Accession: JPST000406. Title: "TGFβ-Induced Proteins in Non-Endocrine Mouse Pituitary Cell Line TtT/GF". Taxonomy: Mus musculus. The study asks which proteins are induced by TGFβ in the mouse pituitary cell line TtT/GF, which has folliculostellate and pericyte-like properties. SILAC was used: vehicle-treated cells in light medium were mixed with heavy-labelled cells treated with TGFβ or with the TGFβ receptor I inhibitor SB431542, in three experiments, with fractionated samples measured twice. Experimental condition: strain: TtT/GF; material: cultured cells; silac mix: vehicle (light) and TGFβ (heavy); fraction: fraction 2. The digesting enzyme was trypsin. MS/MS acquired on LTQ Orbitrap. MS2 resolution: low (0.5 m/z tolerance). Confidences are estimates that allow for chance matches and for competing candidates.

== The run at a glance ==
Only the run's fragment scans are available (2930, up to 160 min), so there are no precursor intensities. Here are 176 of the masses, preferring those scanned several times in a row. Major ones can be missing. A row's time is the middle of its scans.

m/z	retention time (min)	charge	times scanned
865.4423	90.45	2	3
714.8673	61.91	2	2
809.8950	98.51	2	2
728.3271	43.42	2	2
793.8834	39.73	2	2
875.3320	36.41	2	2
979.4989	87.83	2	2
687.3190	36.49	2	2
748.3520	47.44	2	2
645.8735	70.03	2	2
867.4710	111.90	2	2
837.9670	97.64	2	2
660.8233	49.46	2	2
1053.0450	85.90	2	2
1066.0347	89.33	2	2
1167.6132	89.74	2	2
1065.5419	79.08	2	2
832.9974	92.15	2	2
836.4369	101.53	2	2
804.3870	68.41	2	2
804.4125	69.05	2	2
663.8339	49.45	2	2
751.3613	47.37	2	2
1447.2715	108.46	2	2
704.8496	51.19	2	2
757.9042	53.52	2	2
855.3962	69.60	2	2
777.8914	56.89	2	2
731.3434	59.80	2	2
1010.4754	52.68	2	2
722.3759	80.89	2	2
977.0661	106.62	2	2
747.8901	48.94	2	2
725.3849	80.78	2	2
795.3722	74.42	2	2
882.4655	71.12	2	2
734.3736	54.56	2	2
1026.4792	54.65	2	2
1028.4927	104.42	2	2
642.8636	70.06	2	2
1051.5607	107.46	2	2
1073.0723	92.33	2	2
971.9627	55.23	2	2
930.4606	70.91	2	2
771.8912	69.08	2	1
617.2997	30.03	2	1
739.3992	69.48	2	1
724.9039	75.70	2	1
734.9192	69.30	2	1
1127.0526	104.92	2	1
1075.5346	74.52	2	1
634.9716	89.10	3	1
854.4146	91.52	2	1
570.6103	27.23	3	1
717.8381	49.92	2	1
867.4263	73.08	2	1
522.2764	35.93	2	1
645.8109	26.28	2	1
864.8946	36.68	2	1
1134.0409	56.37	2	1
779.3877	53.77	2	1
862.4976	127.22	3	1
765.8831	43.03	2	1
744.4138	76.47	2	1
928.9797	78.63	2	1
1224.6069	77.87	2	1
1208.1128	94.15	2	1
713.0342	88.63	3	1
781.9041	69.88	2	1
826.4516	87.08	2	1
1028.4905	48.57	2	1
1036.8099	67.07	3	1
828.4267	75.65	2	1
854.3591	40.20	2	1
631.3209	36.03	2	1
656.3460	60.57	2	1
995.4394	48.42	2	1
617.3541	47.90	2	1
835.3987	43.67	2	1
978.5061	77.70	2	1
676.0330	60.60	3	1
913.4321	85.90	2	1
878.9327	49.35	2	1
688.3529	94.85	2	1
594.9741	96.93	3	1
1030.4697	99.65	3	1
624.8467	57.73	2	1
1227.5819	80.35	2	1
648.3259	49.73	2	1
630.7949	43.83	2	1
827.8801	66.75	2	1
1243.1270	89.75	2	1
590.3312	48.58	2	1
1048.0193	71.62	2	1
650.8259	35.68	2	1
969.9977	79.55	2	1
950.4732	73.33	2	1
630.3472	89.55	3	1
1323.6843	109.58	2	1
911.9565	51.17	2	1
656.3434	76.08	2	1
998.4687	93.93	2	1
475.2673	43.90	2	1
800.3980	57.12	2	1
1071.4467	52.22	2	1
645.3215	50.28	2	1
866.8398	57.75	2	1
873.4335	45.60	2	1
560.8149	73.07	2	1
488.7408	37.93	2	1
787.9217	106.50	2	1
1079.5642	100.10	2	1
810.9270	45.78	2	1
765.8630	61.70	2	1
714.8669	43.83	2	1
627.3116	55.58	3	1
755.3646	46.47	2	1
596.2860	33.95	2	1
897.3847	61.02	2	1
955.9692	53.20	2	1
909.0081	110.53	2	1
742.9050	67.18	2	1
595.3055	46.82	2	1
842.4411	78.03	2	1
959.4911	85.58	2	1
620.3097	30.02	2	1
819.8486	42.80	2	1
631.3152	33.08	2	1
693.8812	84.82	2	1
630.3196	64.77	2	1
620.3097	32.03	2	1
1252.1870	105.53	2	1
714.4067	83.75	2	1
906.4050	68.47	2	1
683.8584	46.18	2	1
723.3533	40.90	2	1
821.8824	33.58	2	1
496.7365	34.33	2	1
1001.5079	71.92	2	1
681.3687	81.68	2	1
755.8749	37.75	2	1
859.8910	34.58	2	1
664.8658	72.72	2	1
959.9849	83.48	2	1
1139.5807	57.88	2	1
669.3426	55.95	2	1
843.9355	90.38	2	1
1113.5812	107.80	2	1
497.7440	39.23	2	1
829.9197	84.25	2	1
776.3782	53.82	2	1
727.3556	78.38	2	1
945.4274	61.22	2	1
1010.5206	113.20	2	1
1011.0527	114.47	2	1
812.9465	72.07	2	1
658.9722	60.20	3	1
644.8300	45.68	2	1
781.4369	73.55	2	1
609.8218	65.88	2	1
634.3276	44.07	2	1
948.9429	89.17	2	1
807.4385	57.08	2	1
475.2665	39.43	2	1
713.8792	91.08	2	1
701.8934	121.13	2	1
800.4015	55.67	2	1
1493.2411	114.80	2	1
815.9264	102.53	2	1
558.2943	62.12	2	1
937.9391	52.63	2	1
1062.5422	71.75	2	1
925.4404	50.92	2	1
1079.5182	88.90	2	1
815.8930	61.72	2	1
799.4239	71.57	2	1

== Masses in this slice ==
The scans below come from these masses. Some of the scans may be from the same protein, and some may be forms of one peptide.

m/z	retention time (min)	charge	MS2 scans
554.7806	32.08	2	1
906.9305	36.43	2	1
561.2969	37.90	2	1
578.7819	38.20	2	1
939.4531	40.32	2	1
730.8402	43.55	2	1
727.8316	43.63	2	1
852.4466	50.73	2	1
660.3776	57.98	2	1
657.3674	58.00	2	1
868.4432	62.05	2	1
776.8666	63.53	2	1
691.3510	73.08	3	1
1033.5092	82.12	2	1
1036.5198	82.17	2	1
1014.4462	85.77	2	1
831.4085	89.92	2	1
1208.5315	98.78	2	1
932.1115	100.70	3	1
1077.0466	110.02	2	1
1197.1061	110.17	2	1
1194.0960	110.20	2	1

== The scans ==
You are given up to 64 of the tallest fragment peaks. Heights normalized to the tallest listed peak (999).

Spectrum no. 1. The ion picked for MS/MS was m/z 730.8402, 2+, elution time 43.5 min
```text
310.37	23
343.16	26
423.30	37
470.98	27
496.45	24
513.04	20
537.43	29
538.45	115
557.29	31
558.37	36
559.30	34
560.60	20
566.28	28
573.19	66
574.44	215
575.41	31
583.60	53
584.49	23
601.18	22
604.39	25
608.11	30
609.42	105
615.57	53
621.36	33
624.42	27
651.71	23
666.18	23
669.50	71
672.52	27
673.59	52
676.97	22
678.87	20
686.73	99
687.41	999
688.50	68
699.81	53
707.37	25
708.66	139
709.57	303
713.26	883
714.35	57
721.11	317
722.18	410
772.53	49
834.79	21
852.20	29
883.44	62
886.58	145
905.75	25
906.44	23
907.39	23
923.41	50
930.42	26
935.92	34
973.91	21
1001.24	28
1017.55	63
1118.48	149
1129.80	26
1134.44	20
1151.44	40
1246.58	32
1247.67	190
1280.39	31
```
Proposed sequence: NVETMNYADIER[Label:13C(6)], 99%
Source protein: Dihydrolipoyllysine-residue succinyltransferase component of 2-oxoglutarate dehydrogenase complex, mitochondrial (Dlst, Q9D2G2)
Fragment assignments: y2 +ER[Label:13C(6)] at 310.37, y3 +I at 423.30, y4 +D at 538.45, y5 +A at 609.42, y6 +Y at 772.53, y7 +N at 886.58, y8 +M at 1017.55, y9 +T at 1118.48, y10 +E at 1247.67, b3 +NVE at 343.16, b8 at 923.41, b5-H2O at 557.29, b5-NH3 at 558.37, b8-NH3 at 906.44, b10-NH3 at 1134.44, parent-H2O++ at 722.18

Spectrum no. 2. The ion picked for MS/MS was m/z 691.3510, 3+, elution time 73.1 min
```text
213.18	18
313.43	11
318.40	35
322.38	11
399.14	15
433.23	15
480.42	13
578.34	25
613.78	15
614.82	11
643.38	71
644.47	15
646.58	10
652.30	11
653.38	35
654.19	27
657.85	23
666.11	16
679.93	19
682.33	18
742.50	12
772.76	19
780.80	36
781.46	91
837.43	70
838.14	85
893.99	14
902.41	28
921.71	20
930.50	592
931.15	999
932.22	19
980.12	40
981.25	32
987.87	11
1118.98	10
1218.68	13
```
Proposed sequence: IVGELEQMVSEDVPLDHR[Label:13C(6)], 99%
Source protein: Vigilin (Hdlbp, Q8VDJ3)
Fragment assignments: y2 +HR[Label:13C(6)] at 318.40, y5 +PLD at 643.38, y13++ at 780.80, y14++ +L at 837.43, y15++ +E at 902.41, y16++ +G at 930.50, y17++ +V at 980.12, b2 +IV at 213.18, y5 iso1 at 644.47

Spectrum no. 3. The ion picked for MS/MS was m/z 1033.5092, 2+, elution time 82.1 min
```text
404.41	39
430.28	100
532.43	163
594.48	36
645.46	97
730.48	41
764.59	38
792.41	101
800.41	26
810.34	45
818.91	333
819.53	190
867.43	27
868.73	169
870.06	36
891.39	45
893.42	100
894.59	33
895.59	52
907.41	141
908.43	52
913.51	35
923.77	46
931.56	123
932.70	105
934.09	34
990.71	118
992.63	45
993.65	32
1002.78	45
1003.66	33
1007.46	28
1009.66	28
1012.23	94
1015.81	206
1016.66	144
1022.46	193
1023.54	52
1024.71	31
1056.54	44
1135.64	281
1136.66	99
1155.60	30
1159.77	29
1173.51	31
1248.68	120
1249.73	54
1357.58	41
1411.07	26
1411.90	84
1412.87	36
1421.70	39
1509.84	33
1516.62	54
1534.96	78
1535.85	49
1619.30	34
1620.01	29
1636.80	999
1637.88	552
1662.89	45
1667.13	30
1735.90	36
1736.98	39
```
Proposed sequence: TTQVPQYILDDFIQNDR, 99%
Source protein: ATP-dependent RNA helicase A (Dhx9, O70133)
Fragment assignments: y3 +NDR at 404.41, y4 +Q at 532.43, y5 +I at 645.46, y6 +F at 792.41, y7 +D at 907.41, y8 +D at 1022.46, y9 +L at 1135.64, y10 +I at 1248.68, y11 +Y at 1411.90, y13 +PQ at 1636.80, y13++ at 818.91, y14 +V at 1735.90, y14++ at 868.73, b4 at 430.28, b8 at 931.56, b10 +LD at 1159.77, b12 +DF at 1421.70, b13 +I at 1534.96, b14 +Q at 1662.89, b7-H2O at 800.41, b8-H2O at 913.51, y7 iso1 at 908.43, y8 iso1 at 1023.54, y9 iso1 at 1136.66, y10 iso1 at 1249.73, y11 iso1 at 1412.87, b13 iso1 at 1535.85, y13 iso1 at 1637.88, y14 iso1 at 1736.98

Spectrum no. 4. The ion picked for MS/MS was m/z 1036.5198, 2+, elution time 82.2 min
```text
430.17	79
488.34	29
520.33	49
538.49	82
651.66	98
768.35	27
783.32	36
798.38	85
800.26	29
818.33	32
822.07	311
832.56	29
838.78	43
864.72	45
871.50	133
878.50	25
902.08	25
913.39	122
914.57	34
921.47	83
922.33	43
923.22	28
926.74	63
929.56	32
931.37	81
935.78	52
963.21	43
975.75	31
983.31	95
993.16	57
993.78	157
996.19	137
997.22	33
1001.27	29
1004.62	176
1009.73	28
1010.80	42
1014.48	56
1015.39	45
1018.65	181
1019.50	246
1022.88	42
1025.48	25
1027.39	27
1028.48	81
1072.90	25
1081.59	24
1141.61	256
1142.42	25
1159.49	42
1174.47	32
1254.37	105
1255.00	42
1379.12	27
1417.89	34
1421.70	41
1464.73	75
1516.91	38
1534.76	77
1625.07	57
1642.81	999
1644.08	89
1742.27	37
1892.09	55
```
Relative to scan 3, the neutral mass is about 6.02 Da heavier. The peaks in common include that scan's b4, b8, b10, b12 and b13. Moved by the same mass: scan 3's y4 to 538.49, y6 to 798.38, y7 to 913.39, y8 to 1028.48, y10 to 1254.37.
Proposed sequence: TTQVPQYILDDFIQNDR[Label:13C(6)], 99%
Source protein: ATP-dependent RNA helicase A (Dhx9, O70133)
Fragment assignments: y4 at 538.49, y6 +FI at 798.38, y7 +D at 913.39, y8 +D at 1028.48, y10 +IL at 1254.37, y11 +Y at 1417.89, y13 +PQ at 1642.81, y13++ at 822.07, y14++ +V at 871.50, b4 at 430.17, b7 +PQY at 818.33, b8 +I at 931.37, b10 +LD at 1159.49, b12 +DF at 1421.70, b13 +I at 1534.76, y4-H2O at 520.33, b7-H2O at 800.26, b13-H2O at 1516.91, y9 or b10-H2O at 1141.61

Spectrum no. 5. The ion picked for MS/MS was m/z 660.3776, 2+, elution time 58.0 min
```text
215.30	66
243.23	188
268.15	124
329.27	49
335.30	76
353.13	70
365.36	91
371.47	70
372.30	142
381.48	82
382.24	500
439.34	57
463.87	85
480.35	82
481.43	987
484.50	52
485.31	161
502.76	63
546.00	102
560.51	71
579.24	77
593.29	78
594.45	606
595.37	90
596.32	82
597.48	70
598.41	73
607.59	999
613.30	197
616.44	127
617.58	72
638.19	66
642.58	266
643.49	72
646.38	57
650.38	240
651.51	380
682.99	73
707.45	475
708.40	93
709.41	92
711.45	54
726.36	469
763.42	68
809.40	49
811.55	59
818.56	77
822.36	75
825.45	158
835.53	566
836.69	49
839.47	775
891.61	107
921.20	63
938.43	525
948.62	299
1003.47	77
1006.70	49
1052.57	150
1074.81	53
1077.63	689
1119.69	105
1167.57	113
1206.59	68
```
Proposed sequence: IEELQLIVNDK[Label:13C(6)], 99%
Source protein: 26S proteasome regulatory subunit 8 (Psmc5, P62196)
Fragment assignments: y2 +DK[Label:13C(6)] at 268.15, y3 +N at 382.24, y4 +V at 481.43, y5 +I at 594.45, y6 +L at 707.45, y7 +Q at 835.53, y8 +L at 948.62, y9 +E at 1077.63, y10 +E at 1206.59, b2 +IE at 243.23, b3 +E at 372.30, b4 +L at 485.31, b5 +Q at 613.30, b6 +L at 726.36, b7 +I at 839.47, b8 +V at 938.43, b9 +N at 1052.57, b10 +D at 1167.57, y7-NH3 at 818.56, a7 at 811.55, parent-H2O++ at 651.51, y5 iso1 at 595.37, y7 iso1 at 836.69

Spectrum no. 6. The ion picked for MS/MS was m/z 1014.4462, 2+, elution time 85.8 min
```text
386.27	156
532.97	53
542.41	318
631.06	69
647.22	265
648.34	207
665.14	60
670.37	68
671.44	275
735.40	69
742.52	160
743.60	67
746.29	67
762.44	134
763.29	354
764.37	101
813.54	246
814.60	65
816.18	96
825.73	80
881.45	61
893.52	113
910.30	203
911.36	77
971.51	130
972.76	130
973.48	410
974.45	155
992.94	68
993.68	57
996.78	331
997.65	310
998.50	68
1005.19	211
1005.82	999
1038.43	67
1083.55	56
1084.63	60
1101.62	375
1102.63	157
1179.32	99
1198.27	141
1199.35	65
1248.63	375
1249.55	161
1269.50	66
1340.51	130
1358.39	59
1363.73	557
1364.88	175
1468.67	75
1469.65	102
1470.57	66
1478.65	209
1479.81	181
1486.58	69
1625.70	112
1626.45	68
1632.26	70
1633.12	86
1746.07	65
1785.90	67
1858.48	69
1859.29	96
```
Proposed sequence: QNC[Carbamidomethyl]FDDFQC[Carbamidomethyl]AAEYLIK[Label:13C(6)], 99%
Source protein: Prolyl endopeptidase (Prep, Q9QUR6)
Fragment assignments: y4 at 542.41, y5 +E at 671.44, y6 +A at 742.52, y7 +A at 813.54, y8 +C[Carbamidomethyl] at 973.48, y9 +Q at 1101.62, y10 +F at 1248.63, y11 +D at 1363.73, y12 +D at 1478.65, y13 +F at 1625.70, y14 +C[Carbamidomethyl] at 1785.90, y14++ at 893.52, b5 at 665.14, b12 at 1486.58, y9-H2O at 1083.55, y9-NH3 at 1084.63, b3-NH3 at 386.27, b5-H2O at 647.22, b6-H2O at 762.44, b6-NH3 at 763.29, b7-NH3 at 910.30, b8-NH3 at 1038.43, b10-NH3 at 1269.50, b11-NH3 at 1340.51, b12-H2O at 1468.67, b12-NH3 at 1469.65, parent-H2O++ at 1005.82, y6 iso1 at 743.60, b6-NH3 iso1 at 764.37, y7 iso1 at 814.60, b7-NH3 iso1 at 911.36, y8 iso1 at 974.45, y9 iso1 at 1102.63, y10 iso1 at 1249.55, y11 iso1 at 1364.88, b12-NH3 iso1 at 1470.57, y12 iso1 at 1479.81

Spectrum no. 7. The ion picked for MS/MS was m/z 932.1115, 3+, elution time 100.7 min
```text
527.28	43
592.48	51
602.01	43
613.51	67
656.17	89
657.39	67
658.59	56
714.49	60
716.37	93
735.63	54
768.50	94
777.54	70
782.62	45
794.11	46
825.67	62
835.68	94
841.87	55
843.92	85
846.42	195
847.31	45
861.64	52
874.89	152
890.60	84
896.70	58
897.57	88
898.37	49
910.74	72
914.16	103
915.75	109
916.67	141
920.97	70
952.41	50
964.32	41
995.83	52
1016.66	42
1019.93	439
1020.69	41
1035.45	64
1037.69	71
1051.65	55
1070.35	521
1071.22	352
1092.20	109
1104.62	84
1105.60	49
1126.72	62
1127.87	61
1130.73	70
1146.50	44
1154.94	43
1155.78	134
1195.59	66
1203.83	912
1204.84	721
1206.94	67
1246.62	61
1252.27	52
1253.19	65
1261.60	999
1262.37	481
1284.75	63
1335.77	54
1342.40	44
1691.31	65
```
Proposed sequence: IC[Carbamidomethyl]DPGLTAFEPEALGNLVEGMDFHR[Label:13C(6)], 75%
Source protein: Calcium/calmodulin-dependent protein kinase type II subunit delta (Camk2d, Q6PHZ2), if the peptide is right
Fragment assignments: y6 at 768.50, y7 +E at 897.57, y16++ at 910.74, y18++ +AF at 1019.93, y19++ +T at 1070.35, y20++ +L at 1126.72, y22++ +PG at 1203.83, y23++ +D at 1261.60, b6 at 656.17, b10 at 1104.62, b10 iso1 at 1105.60

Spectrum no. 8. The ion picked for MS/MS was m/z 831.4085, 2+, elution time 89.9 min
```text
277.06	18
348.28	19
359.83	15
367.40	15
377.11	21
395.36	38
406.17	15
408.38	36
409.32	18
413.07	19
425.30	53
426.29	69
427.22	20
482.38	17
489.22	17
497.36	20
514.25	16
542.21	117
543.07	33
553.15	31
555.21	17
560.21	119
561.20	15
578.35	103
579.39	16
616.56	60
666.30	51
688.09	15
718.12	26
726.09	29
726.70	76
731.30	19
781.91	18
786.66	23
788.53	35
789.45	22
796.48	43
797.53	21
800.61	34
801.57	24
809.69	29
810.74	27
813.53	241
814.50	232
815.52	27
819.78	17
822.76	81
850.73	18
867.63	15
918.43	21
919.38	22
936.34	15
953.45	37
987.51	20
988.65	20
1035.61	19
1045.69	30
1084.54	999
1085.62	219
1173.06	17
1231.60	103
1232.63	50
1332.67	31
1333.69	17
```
Proposed sequence: EAETFPFNPFDLTK[Label:13C(6)], 99%
Source protein: Catalase (Cat, P24270)
Fragment assignments: y6 at 726.70, y9 +PFN at 1084.54, y10 +F at 1231.60, y10++ at 616.56, y11 +T at 1332.67, b5 at 578.35, b5-H2O at 560.21, b8-H2O at 918.43, b8-NH3 at 919.38, parent-H2O++ at 822.76, b5-H2O iso1 at 561.20, b5 iso1 at 579.39, y9 iso1 at 1085.62, y10 iso1 at 1232.63, y11 iso1 at 1333.69

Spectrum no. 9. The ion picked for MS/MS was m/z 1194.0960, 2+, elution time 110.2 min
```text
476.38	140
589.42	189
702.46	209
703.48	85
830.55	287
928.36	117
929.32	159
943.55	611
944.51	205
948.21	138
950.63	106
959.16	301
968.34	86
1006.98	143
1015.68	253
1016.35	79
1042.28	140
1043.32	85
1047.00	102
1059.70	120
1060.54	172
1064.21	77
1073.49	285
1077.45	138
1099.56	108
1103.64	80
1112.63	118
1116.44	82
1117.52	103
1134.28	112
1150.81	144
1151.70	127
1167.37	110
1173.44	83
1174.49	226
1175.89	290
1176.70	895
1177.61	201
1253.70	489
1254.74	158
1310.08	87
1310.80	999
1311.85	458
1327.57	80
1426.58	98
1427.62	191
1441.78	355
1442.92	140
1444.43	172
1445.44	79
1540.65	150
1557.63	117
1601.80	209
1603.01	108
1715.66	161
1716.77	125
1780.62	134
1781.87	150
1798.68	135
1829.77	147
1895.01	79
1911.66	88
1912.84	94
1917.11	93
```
Proposed sequence: ELDLSNNC[Carbamidomethyl]MGGPGVLQLLESLK, 99%
Source protein: Ribonuclease inhibitor (Rnh1, Q91VI7)
Fragment assignments: y4 at 476.38, y5 +L at 589.42, y6 +L at 702.46, y7 +Q at 830.55, y8 +L at 943.55, y10 +GV at 1099.56, y12 +GP at 1253.70, y13 +G at 1310.80, y14 +M at 1441.78, y15 +C[Carbamidomethyl] at 1601.80, y16 +N at 1715.66, y17 +N at 1829.77, y18 +S at 1917.11, y18++ at 959.16, y19++ +L at 1015.68, b9 at 1077.45, b10 +G at 1134.28, b14 at 1444.43, b15 +L at 1557.63, b17 +QL at 1798.68, y20-H2O++ at 1064.21, b8-H2O at 928.36, b8-NH3 at 929.32, b9-NH3 at 1060.54, b10-H2O at 1116.44, b10-NH3 at 1117.52, b11-H2O at 1173.44, b11-NH3 at 1174.49, b13-H2O at 1327.57, b14-H2O at 1426.58, b14-NH3 at 1427.62, b15-NH3 at 1540.65, b18-NH3 at 1895.01, y6 iso1 at 703.48, y8 iso1 at 944.51, y12 iso1 at 1254.74, y13 iso1 at 1311.85, y14 iso1 at 1442.92, b14 iso1 at 1445.44, y16 iso1 at 1716.77

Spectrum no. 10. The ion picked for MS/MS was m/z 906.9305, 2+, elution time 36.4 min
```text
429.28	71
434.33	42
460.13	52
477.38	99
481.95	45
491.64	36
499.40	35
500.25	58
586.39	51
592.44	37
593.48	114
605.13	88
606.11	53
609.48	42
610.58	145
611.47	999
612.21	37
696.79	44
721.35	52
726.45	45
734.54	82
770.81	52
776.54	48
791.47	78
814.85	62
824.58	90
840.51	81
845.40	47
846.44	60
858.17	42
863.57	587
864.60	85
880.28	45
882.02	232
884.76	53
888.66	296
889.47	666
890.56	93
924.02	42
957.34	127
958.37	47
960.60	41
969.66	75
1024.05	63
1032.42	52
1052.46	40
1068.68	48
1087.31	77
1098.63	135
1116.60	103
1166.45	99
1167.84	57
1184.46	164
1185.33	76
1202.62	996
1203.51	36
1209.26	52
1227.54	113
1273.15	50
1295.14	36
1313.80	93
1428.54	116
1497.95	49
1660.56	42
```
Proposed sequence: VATLNSEEENDPPTYK[Label:13C(6)], 99%
Source protein: Vigilin (Hdlbp, Q8VDJ3)
Fragment assignments: y5 at 611.47, y6 +D at 726.45, y7 +N at 840.51, y8 +E at 969.66, y9 +E at 1098.63, y10 +E at 1227.54, y12 +NS at 1428.54, b5 at 499.40, b6 +S at 586.39, b11 at 1202.62, y5-H2O at 593.48, b11-H2O at 1184.46, b11-H2O iso1 at 1185.33, b11 iso1 at 1203.51

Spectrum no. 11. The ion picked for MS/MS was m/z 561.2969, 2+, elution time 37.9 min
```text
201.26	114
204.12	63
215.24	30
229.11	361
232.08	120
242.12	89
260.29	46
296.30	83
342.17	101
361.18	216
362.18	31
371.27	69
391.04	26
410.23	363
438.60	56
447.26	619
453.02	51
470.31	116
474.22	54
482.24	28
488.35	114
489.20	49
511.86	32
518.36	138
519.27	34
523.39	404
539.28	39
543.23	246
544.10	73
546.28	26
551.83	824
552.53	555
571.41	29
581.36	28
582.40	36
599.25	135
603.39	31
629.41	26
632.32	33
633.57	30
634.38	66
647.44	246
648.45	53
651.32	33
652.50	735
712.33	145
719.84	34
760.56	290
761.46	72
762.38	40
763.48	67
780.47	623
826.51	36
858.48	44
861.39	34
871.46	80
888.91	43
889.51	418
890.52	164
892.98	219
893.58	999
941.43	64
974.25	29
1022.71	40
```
Proposed sequence: VELQELNDR[Label:13C(6)], 99%
Source protein: Vimentin (Vim, P20152) (or a close relative)
Fragment assignments: y2 +DR[Label:13C(6)] at 296.30, y3 +N at 410.23, y4 +L at 523.39, y5 +E at 652.50, y6 +Q at 780.47, y7 +L at 893.58, y7++ at 447.26, y8++ +E at 511.86, b2 +VE at 229.11, b3 +L at 342.17, b4 +Q at 470.31, b5 +E at 599.25, b6 +L at 712.33, b7 +N at 826.51, b8 +D at 941.43, y5-H2O at 634.38, y6-NH3 at 763.48, b5-H2O at 581.36, b5-NH3 at 582.40, a2 at 201.26, parent-H2O++ at 551.83

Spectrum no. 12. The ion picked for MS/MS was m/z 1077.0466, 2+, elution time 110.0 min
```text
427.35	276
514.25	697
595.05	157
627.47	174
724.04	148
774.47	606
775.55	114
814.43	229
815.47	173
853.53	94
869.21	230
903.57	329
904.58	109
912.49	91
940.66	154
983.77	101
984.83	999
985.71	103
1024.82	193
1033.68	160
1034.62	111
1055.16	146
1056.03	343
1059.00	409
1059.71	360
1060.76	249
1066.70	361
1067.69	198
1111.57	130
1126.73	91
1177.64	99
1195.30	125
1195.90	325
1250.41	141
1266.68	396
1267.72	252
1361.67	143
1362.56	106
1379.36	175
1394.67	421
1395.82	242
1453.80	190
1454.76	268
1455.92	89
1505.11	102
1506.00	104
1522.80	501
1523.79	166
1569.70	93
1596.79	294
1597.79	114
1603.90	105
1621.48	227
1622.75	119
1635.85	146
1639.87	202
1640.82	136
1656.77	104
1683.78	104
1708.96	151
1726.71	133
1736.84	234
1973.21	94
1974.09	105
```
Proposed sequence: ESTVTLQQAEYEFLSFVR[Label:13C(6)], 99%
Source protein: Oligoribonuclease, mitochondrial (Rexo2, Q9D8S4)
Fragment assignments: y3 +FVR[Label:13C(6)] at 427.35, y4 +S at 514.25, y5 +L at 627.47, y6 +F at 774.47, y7 +E at 903.57, y8 +Y at 1066.70, y10 +AE at 1266.68, y11 +Q at 1394.67, y12 +Q at 1522.80, y13 +L at 1635.85, y14 +T at 1736.84, y14++ at 869.21, b14 at 1639.87, b15 +S at 1726.71, y9-H2O at 1177.64, b12-H2O at 1361.67, b14-NH3 at 1622.75, y6 iso1 at 775.55, y7 iso1 at 904.58, y8 iso1 at 1067.69, y10 iso1 at 1267.72, b12-H2O iso1 at 1362.56, y11 iso1 at 1395.82, y12 iso1 at 1523.79, b14 iso1 at 1640.82

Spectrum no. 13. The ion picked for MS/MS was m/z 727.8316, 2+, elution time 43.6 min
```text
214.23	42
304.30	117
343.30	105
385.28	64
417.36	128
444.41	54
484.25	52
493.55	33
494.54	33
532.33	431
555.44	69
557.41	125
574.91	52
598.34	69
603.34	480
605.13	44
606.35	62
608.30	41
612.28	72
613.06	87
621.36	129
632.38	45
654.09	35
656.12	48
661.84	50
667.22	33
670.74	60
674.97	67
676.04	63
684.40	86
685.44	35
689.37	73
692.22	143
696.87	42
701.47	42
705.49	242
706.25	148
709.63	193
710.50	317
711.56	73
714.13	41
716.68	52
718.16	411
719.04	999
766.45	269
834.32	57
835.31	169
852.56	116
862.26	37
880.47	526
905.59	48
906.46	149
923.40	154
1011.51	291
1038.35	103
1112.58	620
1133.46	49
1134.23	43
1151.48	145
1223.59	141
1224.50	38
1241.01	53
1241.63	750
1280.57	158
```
Compared with scan 1, the neutral mass is about 6.02 Da lighter. Recurring here: that scan's b3 and b8. Moved by the same mass: scan 1's y2 to 304.30, y3 to 417.36, y4 to 532.33, y5 to 603.34, y6 to 766.45.
Proposed sequence: NVETMNYADIER, 99%
Source protein: Dihydrolipoyllysine-residue succinyltransferase component of 2-oxoglutarate dehydrogenase complex, mitochondrial (Dlst, Q9D2G2)
Fragment assignments: y2 +ER at 304.30, y3 +I at 417.36, y4 +D at 532.33, y5 +A at 603.34, y6 +Y at 766.45, y7 +N at 880.47, y8 +M at 1011.51, y9 +T at 1112.58, y10 +E at 1241.63, y10++ at 621.36, b2 +NV at 214.23, b3 +E at 343.30, b4 +T at 444.41, b6 +MN at 689.37, b7 +Y at 852.56, b8 +A at 923.40, b9 +D at 1038.35, b10 +I at 1151.48, b11 +E at 1280.57, y10-H2O at 1223.59, b7-H2O at 834.32, b7-NH3 at 835.31, b8-H2O at 905.59, b8-NH3 at 906.46, b10-H2O at 1133.46, parent-H2O++ at 719.04

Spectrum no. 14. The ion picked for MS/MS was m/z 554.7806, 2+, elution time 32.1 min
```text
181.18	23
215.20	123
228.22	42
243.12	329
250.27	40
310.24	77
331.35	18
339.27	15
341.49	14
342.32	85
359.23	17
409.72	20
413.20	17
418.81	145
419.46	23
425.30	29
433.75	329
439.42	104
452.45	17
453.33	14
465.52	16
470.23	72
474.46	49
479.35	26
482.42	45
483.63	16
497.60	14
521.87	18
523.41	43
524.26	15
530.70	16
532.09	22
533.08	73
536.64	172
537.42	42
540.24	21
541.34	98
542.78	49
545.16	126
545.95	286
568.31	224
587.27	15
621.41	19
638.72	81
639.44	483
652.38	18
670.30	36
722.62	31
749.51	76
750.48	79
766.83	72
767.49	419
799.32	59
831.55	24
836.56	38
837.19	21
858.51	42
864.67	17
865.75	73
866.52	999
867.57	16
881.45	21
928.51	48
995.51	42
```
Proposed sequence: LEVQAEEER[Label:13C(6)], 99%
Source protein: Pinin (Pnn, O35691)
Fragment assignments: y1 +R[Label:13C(6)] at 181.18, y2 +E at 310.24, y3 +E at 439.42, y4 +E at 568.31, y5 +A at 639.44, y6 +Q at 767.49, y7 +V at 866.52, y7++ at 433.75, y8 +E at 995.51, b2 +LE at 243.12, b3 +V at 342.32, b4 +Q at 470.23, b5 +A at 541.34, b6 +E at 670.30, b7 +E at 799.32, b8 +E at 928.51, y6-H2O at 749.51, y6-NH3 at 750.48, b5-H2O at 523.41, a2 at 215.20, parent-H2O++ at 545.95, y7 iso1 at 867.57

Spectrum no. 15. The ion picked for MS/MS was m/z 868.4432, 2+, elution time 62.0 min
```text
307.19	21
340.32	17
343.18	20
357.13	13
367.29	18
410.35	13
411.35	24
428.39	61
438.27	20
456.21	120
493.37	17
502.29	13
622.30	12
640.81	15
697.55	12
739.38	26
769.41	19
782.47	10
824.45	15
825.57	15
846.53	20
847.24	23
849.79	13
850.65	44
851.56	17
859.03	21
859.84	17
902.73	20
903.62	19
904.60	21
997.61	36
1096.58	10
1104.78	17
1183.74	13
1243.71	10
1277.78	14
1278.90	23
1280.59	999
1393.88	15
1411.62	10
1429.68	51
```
Proposed sequence: VGDAIPSVEVFEGEPGK[Label:13C(6)], 99%
Source protein: Peroxiredoxin-5, mitochondrial (Prdx5, P99029)
Fragment assignments: y3 +PGK[Label:13C(6)] at 307.19, y7 at 769.41, y9 +EV at 997.61, y12 +PSV at 1280.59, b4 at 343.18, b5 +I at 456.21, b8 +PSV at 739.38, b14 at 1429.68, b5-H2O at 438.27, a5 at 428.39

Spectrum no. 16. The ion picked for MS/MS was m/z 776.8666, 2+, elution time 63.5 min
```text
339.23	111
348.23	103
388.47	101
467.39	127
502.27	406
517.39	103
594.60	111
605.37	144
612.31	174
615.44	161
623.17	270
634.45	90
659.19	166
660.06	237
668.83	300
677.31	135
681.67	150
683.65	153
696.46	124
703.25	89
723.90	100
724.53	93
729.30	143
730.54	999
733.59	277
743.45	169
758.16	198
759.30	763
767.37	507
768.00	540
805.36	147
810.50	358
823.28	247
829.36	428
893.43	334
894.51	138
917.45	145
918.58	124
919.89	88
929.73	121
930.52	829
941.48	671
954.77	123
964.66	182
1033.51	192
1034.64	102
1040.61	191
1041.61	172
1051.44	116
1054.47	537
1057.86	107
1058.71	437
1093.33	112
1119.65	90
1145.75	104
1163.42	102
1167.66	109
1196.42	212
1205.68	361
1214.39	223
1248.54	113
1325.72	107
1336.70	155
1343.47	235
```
Proposed sequence: GEAQLLMNDFESAK, 99%
Source protein: Peptidyl-prolyl cis-trans isomerase FKBP5 (Fkbp5, Q64378)
Fragment assignments: y6 at 696.46, y7 +N at 810.50, y8 +M at 941.48, y9 +L at 1054.47, y10 +L at 1167.66, b6 at 612.31, b7 +M at 743.45, b10 +NDF at 1119.65, b11 +E at 1248.54, parent-H2O++ at 768.00

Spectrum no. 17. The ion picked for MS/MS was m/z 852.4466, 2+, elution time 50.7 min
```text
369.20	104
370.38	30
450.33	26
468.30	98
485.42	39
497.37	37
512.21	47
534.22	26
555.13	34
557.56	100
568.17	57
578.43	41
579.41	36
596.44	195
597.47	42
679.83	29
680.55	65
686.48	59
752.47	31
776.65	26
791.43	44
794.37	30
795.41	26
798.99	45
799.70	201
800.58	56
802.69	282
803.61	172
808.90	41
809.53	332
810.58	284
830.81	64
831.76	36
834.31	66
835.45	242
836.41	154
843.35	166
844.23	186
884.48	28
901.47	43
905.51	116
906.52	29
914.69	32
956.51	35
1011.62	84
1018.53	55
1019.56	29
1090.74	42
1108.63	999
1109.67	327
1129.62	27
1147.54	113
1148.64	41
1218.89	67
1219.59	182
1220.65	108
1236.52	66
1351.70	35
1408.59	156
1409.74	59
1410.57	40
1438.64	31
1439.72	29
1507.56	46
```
Proposed sequence: VPVGDQPPDIEYQIK[Label:13C(6)], 99%
Source protein: Dynamin-2 (Dnm2, P39054)
Fragment assignments: y4 at 557.56, y5 +E at 686.48, y6 +I at 799.70, y7 +D at 914.69, y8 +P at 1011.62, y9 +P at 1108.63, y11 +DQ at 1351.70, y12 +G at 1408.59, b5 at 468.30, b6 +Q at 596.44, b9 +PPD at 905.51, b10 +I at 1018.53, b11 +E at 1147.54, b13 +YQ at 1438.64, y9-H2O at 1090.74, y10-NH3 at 1219.59, b5-H2O at 450.33, b6-H2O at 578.43, b11-H2O at 1129.62, parent-H2O++ at 843.35, b6 iso1 at 597.47, y6 iso1 at 800.58, b9 iso1 at 906.52, b10 iso1 at 1019.56, y9 iso1 at 1109.67, b11 iso1 at 1148.64, y10-NH3 iso1 at 1220.65, y12 iso1 at 1409.74, b13 iso1 at 1439.72

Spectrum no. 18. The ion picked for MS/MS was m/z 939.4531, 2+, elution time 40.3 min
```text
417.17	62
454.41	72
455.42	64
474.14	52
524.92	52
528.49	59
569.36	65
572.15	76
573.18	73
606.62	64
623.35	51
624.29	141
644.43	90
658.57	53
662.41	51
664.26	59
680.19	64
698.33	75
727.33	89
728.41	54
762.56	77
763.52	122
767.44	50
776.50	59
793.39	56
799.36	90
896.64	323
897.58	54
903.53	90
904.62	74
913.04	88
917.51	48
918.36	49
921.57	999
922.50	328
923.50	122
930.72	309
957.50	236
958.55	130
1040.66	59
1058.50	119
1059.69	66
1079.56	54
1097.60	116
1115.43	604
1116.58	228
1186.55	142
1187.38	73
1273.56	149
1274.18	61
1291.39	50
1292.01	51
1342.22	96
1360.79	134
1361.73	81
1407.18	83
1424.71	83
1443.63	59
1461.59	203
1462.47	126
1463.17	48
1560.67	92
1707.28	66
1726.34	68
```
Proposed sequence: FGIVTSSAGTGTTEDTEAK[Label:13C(6)], 99%
Source protein: SAP domain-containing ribonucleoprotein (Sarnp, Q9D1J3)
Fragment assignments: y4 at 454.41, y5 +D at 569.36, y6 +E at 698.33, y7 +T at 799.36, y9 +GT at 957.50, y10 +T at 1058.50, y11 +G at 1115.43, y12 +A at 1186.55, y13 +S at 1273.56, y14 +S at 1360.79, y15 +T at 1461.59, y16 +V at 1560.67, b4 at 417.17, b8 at 763.52, b10 +GT at 921.57, b12 +GT at 1079.56, b15 +TED at 1424.71, y6-H2O at 680.19, y10-H2O at 1040.66, y11-H2O at 1097.60, y15-H2O at 1443.63, b10-H2O at 903.53, a7 at 664.26, parent-H2O++ at 930.72, b10 iso1 at 922.50, y9 iso1 at 958.55, y10 iso1 at 1059.69, y11 iso1 at 1116.58, y12 iso1 at 1187.38, y14 iso1 at 1361.73, y15 iso1 at 1462.47

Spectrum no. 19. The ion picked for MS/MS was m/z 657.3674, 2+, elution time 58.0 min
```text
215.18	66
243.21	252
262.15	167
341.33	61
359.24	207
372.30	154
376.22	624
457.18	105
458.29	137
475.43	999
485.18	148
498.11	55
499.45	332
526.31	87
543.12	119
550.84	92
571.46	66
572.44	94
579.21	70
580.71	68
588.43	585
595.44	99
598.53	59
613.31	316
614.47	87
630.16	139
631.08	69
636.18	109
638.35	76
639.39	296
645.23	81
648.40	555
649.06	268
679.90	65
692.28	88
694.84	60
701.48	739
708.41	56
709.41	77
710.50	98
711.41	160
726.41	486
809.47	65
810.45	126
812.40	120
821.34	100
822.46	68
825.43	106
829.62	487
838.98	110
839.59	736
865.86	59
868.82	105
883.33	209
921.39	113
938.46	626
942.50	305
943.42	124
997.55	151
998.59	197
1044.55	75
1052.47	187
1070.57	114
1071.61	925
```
Relative to scan 5, this peptide measures about 6.02 Da lighter. Shared peaks include scan 5's b2, b3, b4, b5, b6, b7, b8 and b9. Moved by the same mass: scan 5's y2 to 262.15, y3 to 376.22, y4 to 475.43, y5 to 588.43, y6 to 701.48.
Proposed sequence: IEELQLIVNDK, 99%
Source protein: 26S proteasome regulatory subunit 8 (Psmc5, P62196)
Fragment assignments: y2 +DK at 262.15, y3 +N at 376.22, y4 +V at 475.43, y5 +I at 588.43, y6 +L at 701.48, y7 +Q at 829.62, y8 +L at 942.50, y9 +E at 1071.61, b2 +IE at 243.21, b3 +E at 372.30, b4 +L at 485.18, b5 +Q at 613.31, b6 +L at 726.41, b7 +I at 839.59, b8 +V at 938.46, b9 +N at 1052.47, y3-NH3 at 359.24, y4-NH3 at 458.29, y5-NH3 at 571.46, y7-NH3 at 812.40, b5-H2O at 595.44, b6-H2O at 708.41, b6-NH3 at 709.41, a2 at 215.18, y4-H2O or a4 at 457.18, parent-H2O++ at 648.40, b5 iso1 at 614.47, y8 iso1 at 943.42

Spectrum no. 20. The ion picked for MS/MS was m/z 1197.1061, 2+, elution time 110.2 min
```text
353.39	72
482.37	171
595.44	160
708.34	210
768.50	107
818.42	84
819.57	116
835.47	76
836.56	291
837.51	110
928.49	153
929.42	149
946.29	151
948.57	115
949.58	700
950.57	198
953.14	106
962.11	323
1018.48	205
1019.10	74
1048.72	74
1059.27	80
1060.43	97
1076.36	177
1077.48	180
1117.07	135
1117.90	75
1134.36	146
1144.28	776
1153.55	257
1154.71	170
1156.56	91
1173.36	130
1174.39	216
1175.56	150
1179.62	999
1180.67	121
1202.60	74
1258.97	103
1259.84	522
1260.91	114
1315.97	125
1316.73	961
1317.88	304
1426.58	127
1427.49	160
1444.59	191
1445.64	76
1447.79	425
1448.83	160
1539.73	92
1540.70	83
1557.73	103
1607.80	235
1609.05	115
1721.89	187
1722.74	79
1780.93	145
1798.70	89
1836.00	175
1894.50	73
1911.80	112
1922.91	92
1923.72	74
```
Compared with scan 9, the neutral mass is about 6.02 Da heavier. Shared peaks include scan 9's b9, b10, b14, b15 and b17. Moved by the same mass: scan 9's y4 to 482.37, y5 to 595.44, y6 to 708.34, y7 to 836.56, y8 to 949.58.
Proposed sequence: ELDLSNNC[Carbamidomethyl]MGGPGVLQLLESLK[Label:13C(6)], 99%
Source protein: Ribonuclease inhibitor (Rnh1, Q91VI7)
Fragment assignments: y3 +SLK[Label:13C(6)] at 353.39, y4 +E at 482.37, y5 +L at 595.44, y6 +L at 708.34, y7 +Q at 836.56, y8 +L at 949.58, y9 +V at 1048.72, y11 +PG at 1202.60, y12 +G at 1259.84, y13 +G at 1316.73, y14 +M at 1447.79, y15 +C[Carbamidomethyl] at 1607.80, y16 +N at 1721.89, y17 +N at 1836.00, y18 +S at 1922.91, y18++ at 962.11, y19++ +L at 1018.48, y20++ +D at 1076.36, b8 at 946.29, b9 +M at 1077.48, b10 +G at 1134.36, b14 at 1444.59, b15 +L at 1557.73, b17 +QL at 1798.70, b18 +L at 1911.80, y7-H2O at 818.42, y7-NH3 at 819.57, y18-H2O++ at 953.14, b7-H2O at 768.50, b8-H2O at 928.49, b9-H2O at 1059.27, b9-NH3 at 1060.43, b11-H2O at 1173.36, b11-NH3 at 1174.39, b14-H2O at 1426.58, b14-NH3 at 1427.49, b15-H2O at 1539.73, b17-H2O at 1780.93, y7 iso1 at 837.51, y8 iso1 at 950.57, b11-NH3 iso1 at 1175.56, y12 iso1 at 1260.91, y13 iso1 at 1317.88, b14 iso1 at 1445.64, y14 iso1 at 1448.83, y16 iso1 at 1722.74, y18 iso1 at 1923.72

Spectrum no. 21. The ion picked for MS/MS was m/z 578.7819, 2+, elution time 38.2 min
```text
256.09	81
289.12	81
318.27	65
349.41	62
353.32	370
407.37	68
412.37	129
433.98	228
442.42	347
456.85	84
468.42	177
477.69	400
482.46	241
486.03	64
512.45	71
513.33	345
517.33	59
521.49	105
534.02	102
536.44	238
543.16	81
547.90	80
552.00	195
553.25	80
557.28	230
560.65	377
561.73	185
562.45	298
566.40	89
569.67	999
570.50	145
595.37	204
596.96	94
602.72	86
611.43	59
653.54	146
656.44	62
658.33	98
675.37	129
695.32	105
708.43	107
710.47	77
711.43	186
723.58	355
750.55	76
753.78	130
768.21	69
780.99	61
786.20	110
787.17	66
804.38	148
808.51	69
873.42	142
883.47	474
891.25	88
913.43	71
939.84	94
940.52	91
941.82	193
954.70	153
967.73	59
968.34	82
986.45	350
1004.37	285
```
Proposed sequence: DSAC[Carbamidomethyl]QLESLK[Label:13C(6)], 99%
Source protein: Ribonuclease inhibitor (Rnh1, Q91VI7)
Fragment assignments: y3 +SLK[Label:13C(6)] at 353.32, y4 +E at 482.46, y5 +L at 595.37, y6 +Q at 723.58, y7 +C[Carbamidomethyl] at 883.47, y7++ at 442.42, y8 +A at 954.70, y8++ at 477.69, y9++ +S at 521.49, b6 at 675.37, b7 +E at 804.38, b8 +S at 891.25, b9 +L at 1004.37, y9-H2O++ at 512.45, b3-H2O at 256.09, b6-NH3 at 658.33, b8-H2O at 873.42, b9-H2O at 986.45, parent-H2O++ at 569.67

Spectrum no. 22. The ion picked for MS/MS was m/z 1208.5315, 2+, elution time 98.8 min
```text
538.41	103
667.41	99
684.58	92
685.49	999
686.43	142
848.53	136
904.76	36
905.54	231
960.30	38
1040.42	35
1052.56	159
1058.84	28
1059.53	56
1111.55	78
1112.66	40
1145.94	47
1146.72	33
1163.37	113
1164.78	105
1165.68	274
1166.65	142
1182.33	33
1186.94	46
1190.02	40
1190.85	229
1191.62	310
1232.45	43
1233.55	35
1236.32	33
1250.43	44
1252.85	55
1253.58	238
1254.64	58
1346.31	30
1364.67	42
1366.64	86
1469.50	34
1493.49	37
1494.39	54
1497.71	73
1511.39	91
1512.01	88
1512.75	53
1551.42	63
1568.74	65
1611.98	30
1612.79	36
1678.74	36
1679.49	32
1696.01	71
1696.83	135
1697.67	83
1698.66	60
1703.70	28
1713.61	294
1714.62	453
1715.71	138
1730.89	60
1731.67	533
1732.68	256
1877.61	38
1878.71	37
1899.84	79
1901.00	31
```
Proposed sequence: NEC[Carbamidomethyl]LWTDMLSNFGYPGYQSK[Label:13C(6)], 99%
Source protein: Metalloproteinase inhibitor 3 (Timp3, P39876)
Fragment assignments: y6 at 685.49, y7 +Y at 848.53, y8 +G at 905.54, y9 +F at 1052.56, y11 +SN at 1253.58, y12 +L at 1366.64, y13 +M at 1497.71, y14 +D at 1612.79, y16 +WT at 1899.84, b9 at 1163.37, b10 +S at 1250.43, b11 +N at 1364.67, b13 +FG at 1568.74, b14 +Y at 1731.67, y6-H2O at 667.41, y15-NH3 at 1696.83, b10-H2O at 1232.45, b12-H2O at 1493.49, b14-NH3 at 1714.62, a14 at 1703.70, y15 or b14-H2O at 1713.61, y6 iso1 at 686.43, y11 iso1 at 1254.64, y15-NH3 iso1 at 1697.67, b14-NH3 iso1 at 1715.71, b14 iso1 at 1732.68, y16 iso1 at 1901.00

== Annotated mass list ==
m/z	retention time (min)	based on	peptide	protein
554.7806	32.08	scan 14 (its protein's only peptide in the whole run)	LEVQAEEER[Label:13C(6)]	Pnn (rests on one peptide)
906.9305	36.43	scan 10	VATLNSEEENDPPTYK[Label:13C(6)]	Hdlbp
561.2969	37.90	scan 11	VELQELNDR[Label:13C(6)]	Vim (or a close relative)
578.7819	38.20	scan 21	DSAC[Carbamidomethyl]QLESLK[Label:13C(6)]	Rnh1
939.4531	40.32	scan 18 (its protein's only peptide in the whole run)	FGIVTSSAGTGTTEDTEAK[Label:13C(6)]	Sarnp (rests on one peptide)
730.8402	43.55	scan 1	NVETMNYADIER[Label:13C(6)]	Dlst
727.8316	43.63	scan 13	NVETMNYADIER	Dlst
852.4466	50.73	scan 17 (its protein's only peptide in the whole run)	VPVGDQPPDIEYQIK[Label:13C(6)]	Dnm2 (rests on one peptide)
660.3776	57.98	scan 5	IEELQLIVNDK[Label:13C(6)]	Psmc5
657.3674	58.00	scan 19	IEELQLIVNDK	Psmc5
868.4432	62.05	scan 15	VGDAIPSVEVFEGEPGK[Label:13C(6)]	Prdx5
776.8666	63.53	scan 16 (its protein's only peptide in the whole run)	GEAQLLMNDFESAK	Fkbp5 (rests on one peptide)
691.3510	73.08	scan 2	IVGELEQMVSEDVPLDHR[Label:13C(6)]	Hdlbp
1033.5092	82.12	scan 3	TTQVPQYILDDFIQNDR	Dhx9
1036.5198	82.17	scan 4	TTQVPQYILDDFIQNDR[Label:13C(6)]	Dhx9
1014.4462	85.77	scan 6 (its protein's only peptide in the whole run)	QNC[Carbamidomethyl]FDDFQC[Carbamidomethyl]AAEYLIK[Label:13C(6)]	Prep (rests on one peptide)
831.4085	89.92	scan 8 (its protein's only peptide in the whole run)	EAETFPFNPFDLTK[Label:13C(6)]	Cat (rests on one peptide)
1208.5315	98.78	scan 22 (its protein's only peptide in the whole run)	NEC[Carbamidomethyl]LWTDMLSNFGYPGYQSK[Label:13C(6)]	Timp3 (rests on one peptide)
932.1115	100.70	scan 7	IC[Carbamidomethyl]DPGLTAFEPEALGNLVEGMDFHR[Label:13C(6)] (uncertain)	Camk2d, if the peptide is right
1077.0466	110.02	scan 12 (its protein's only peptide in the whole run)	ESTVTLQQAEYEFLSFVR[Label:13C(6)]	Rexo2 (rests on one peptide)
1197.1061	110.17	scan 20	ELDLSNNC[Carbamidomethyl]MGGPGVLQLLESLK[Label:13C(6)]	Rnh1
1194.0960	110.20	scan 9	ELDLSNNC[Carbamidomethyl]MGGPGVLQLLESLK	Rnh1

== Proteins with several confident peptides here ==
- Scans 2 and 10: 2 peptides of Vigilin (Hdlbp, Q8VDJ3). These scans cover residues 26-41 and 1120-1137 of its 1268 residues.
- Scans 9, 20 and 21: 2 peptides of Ribonuclease inhibitor (Rnh1, Q91VI7). These scans cover residues 191-200 and 397-418 of its 456 residues.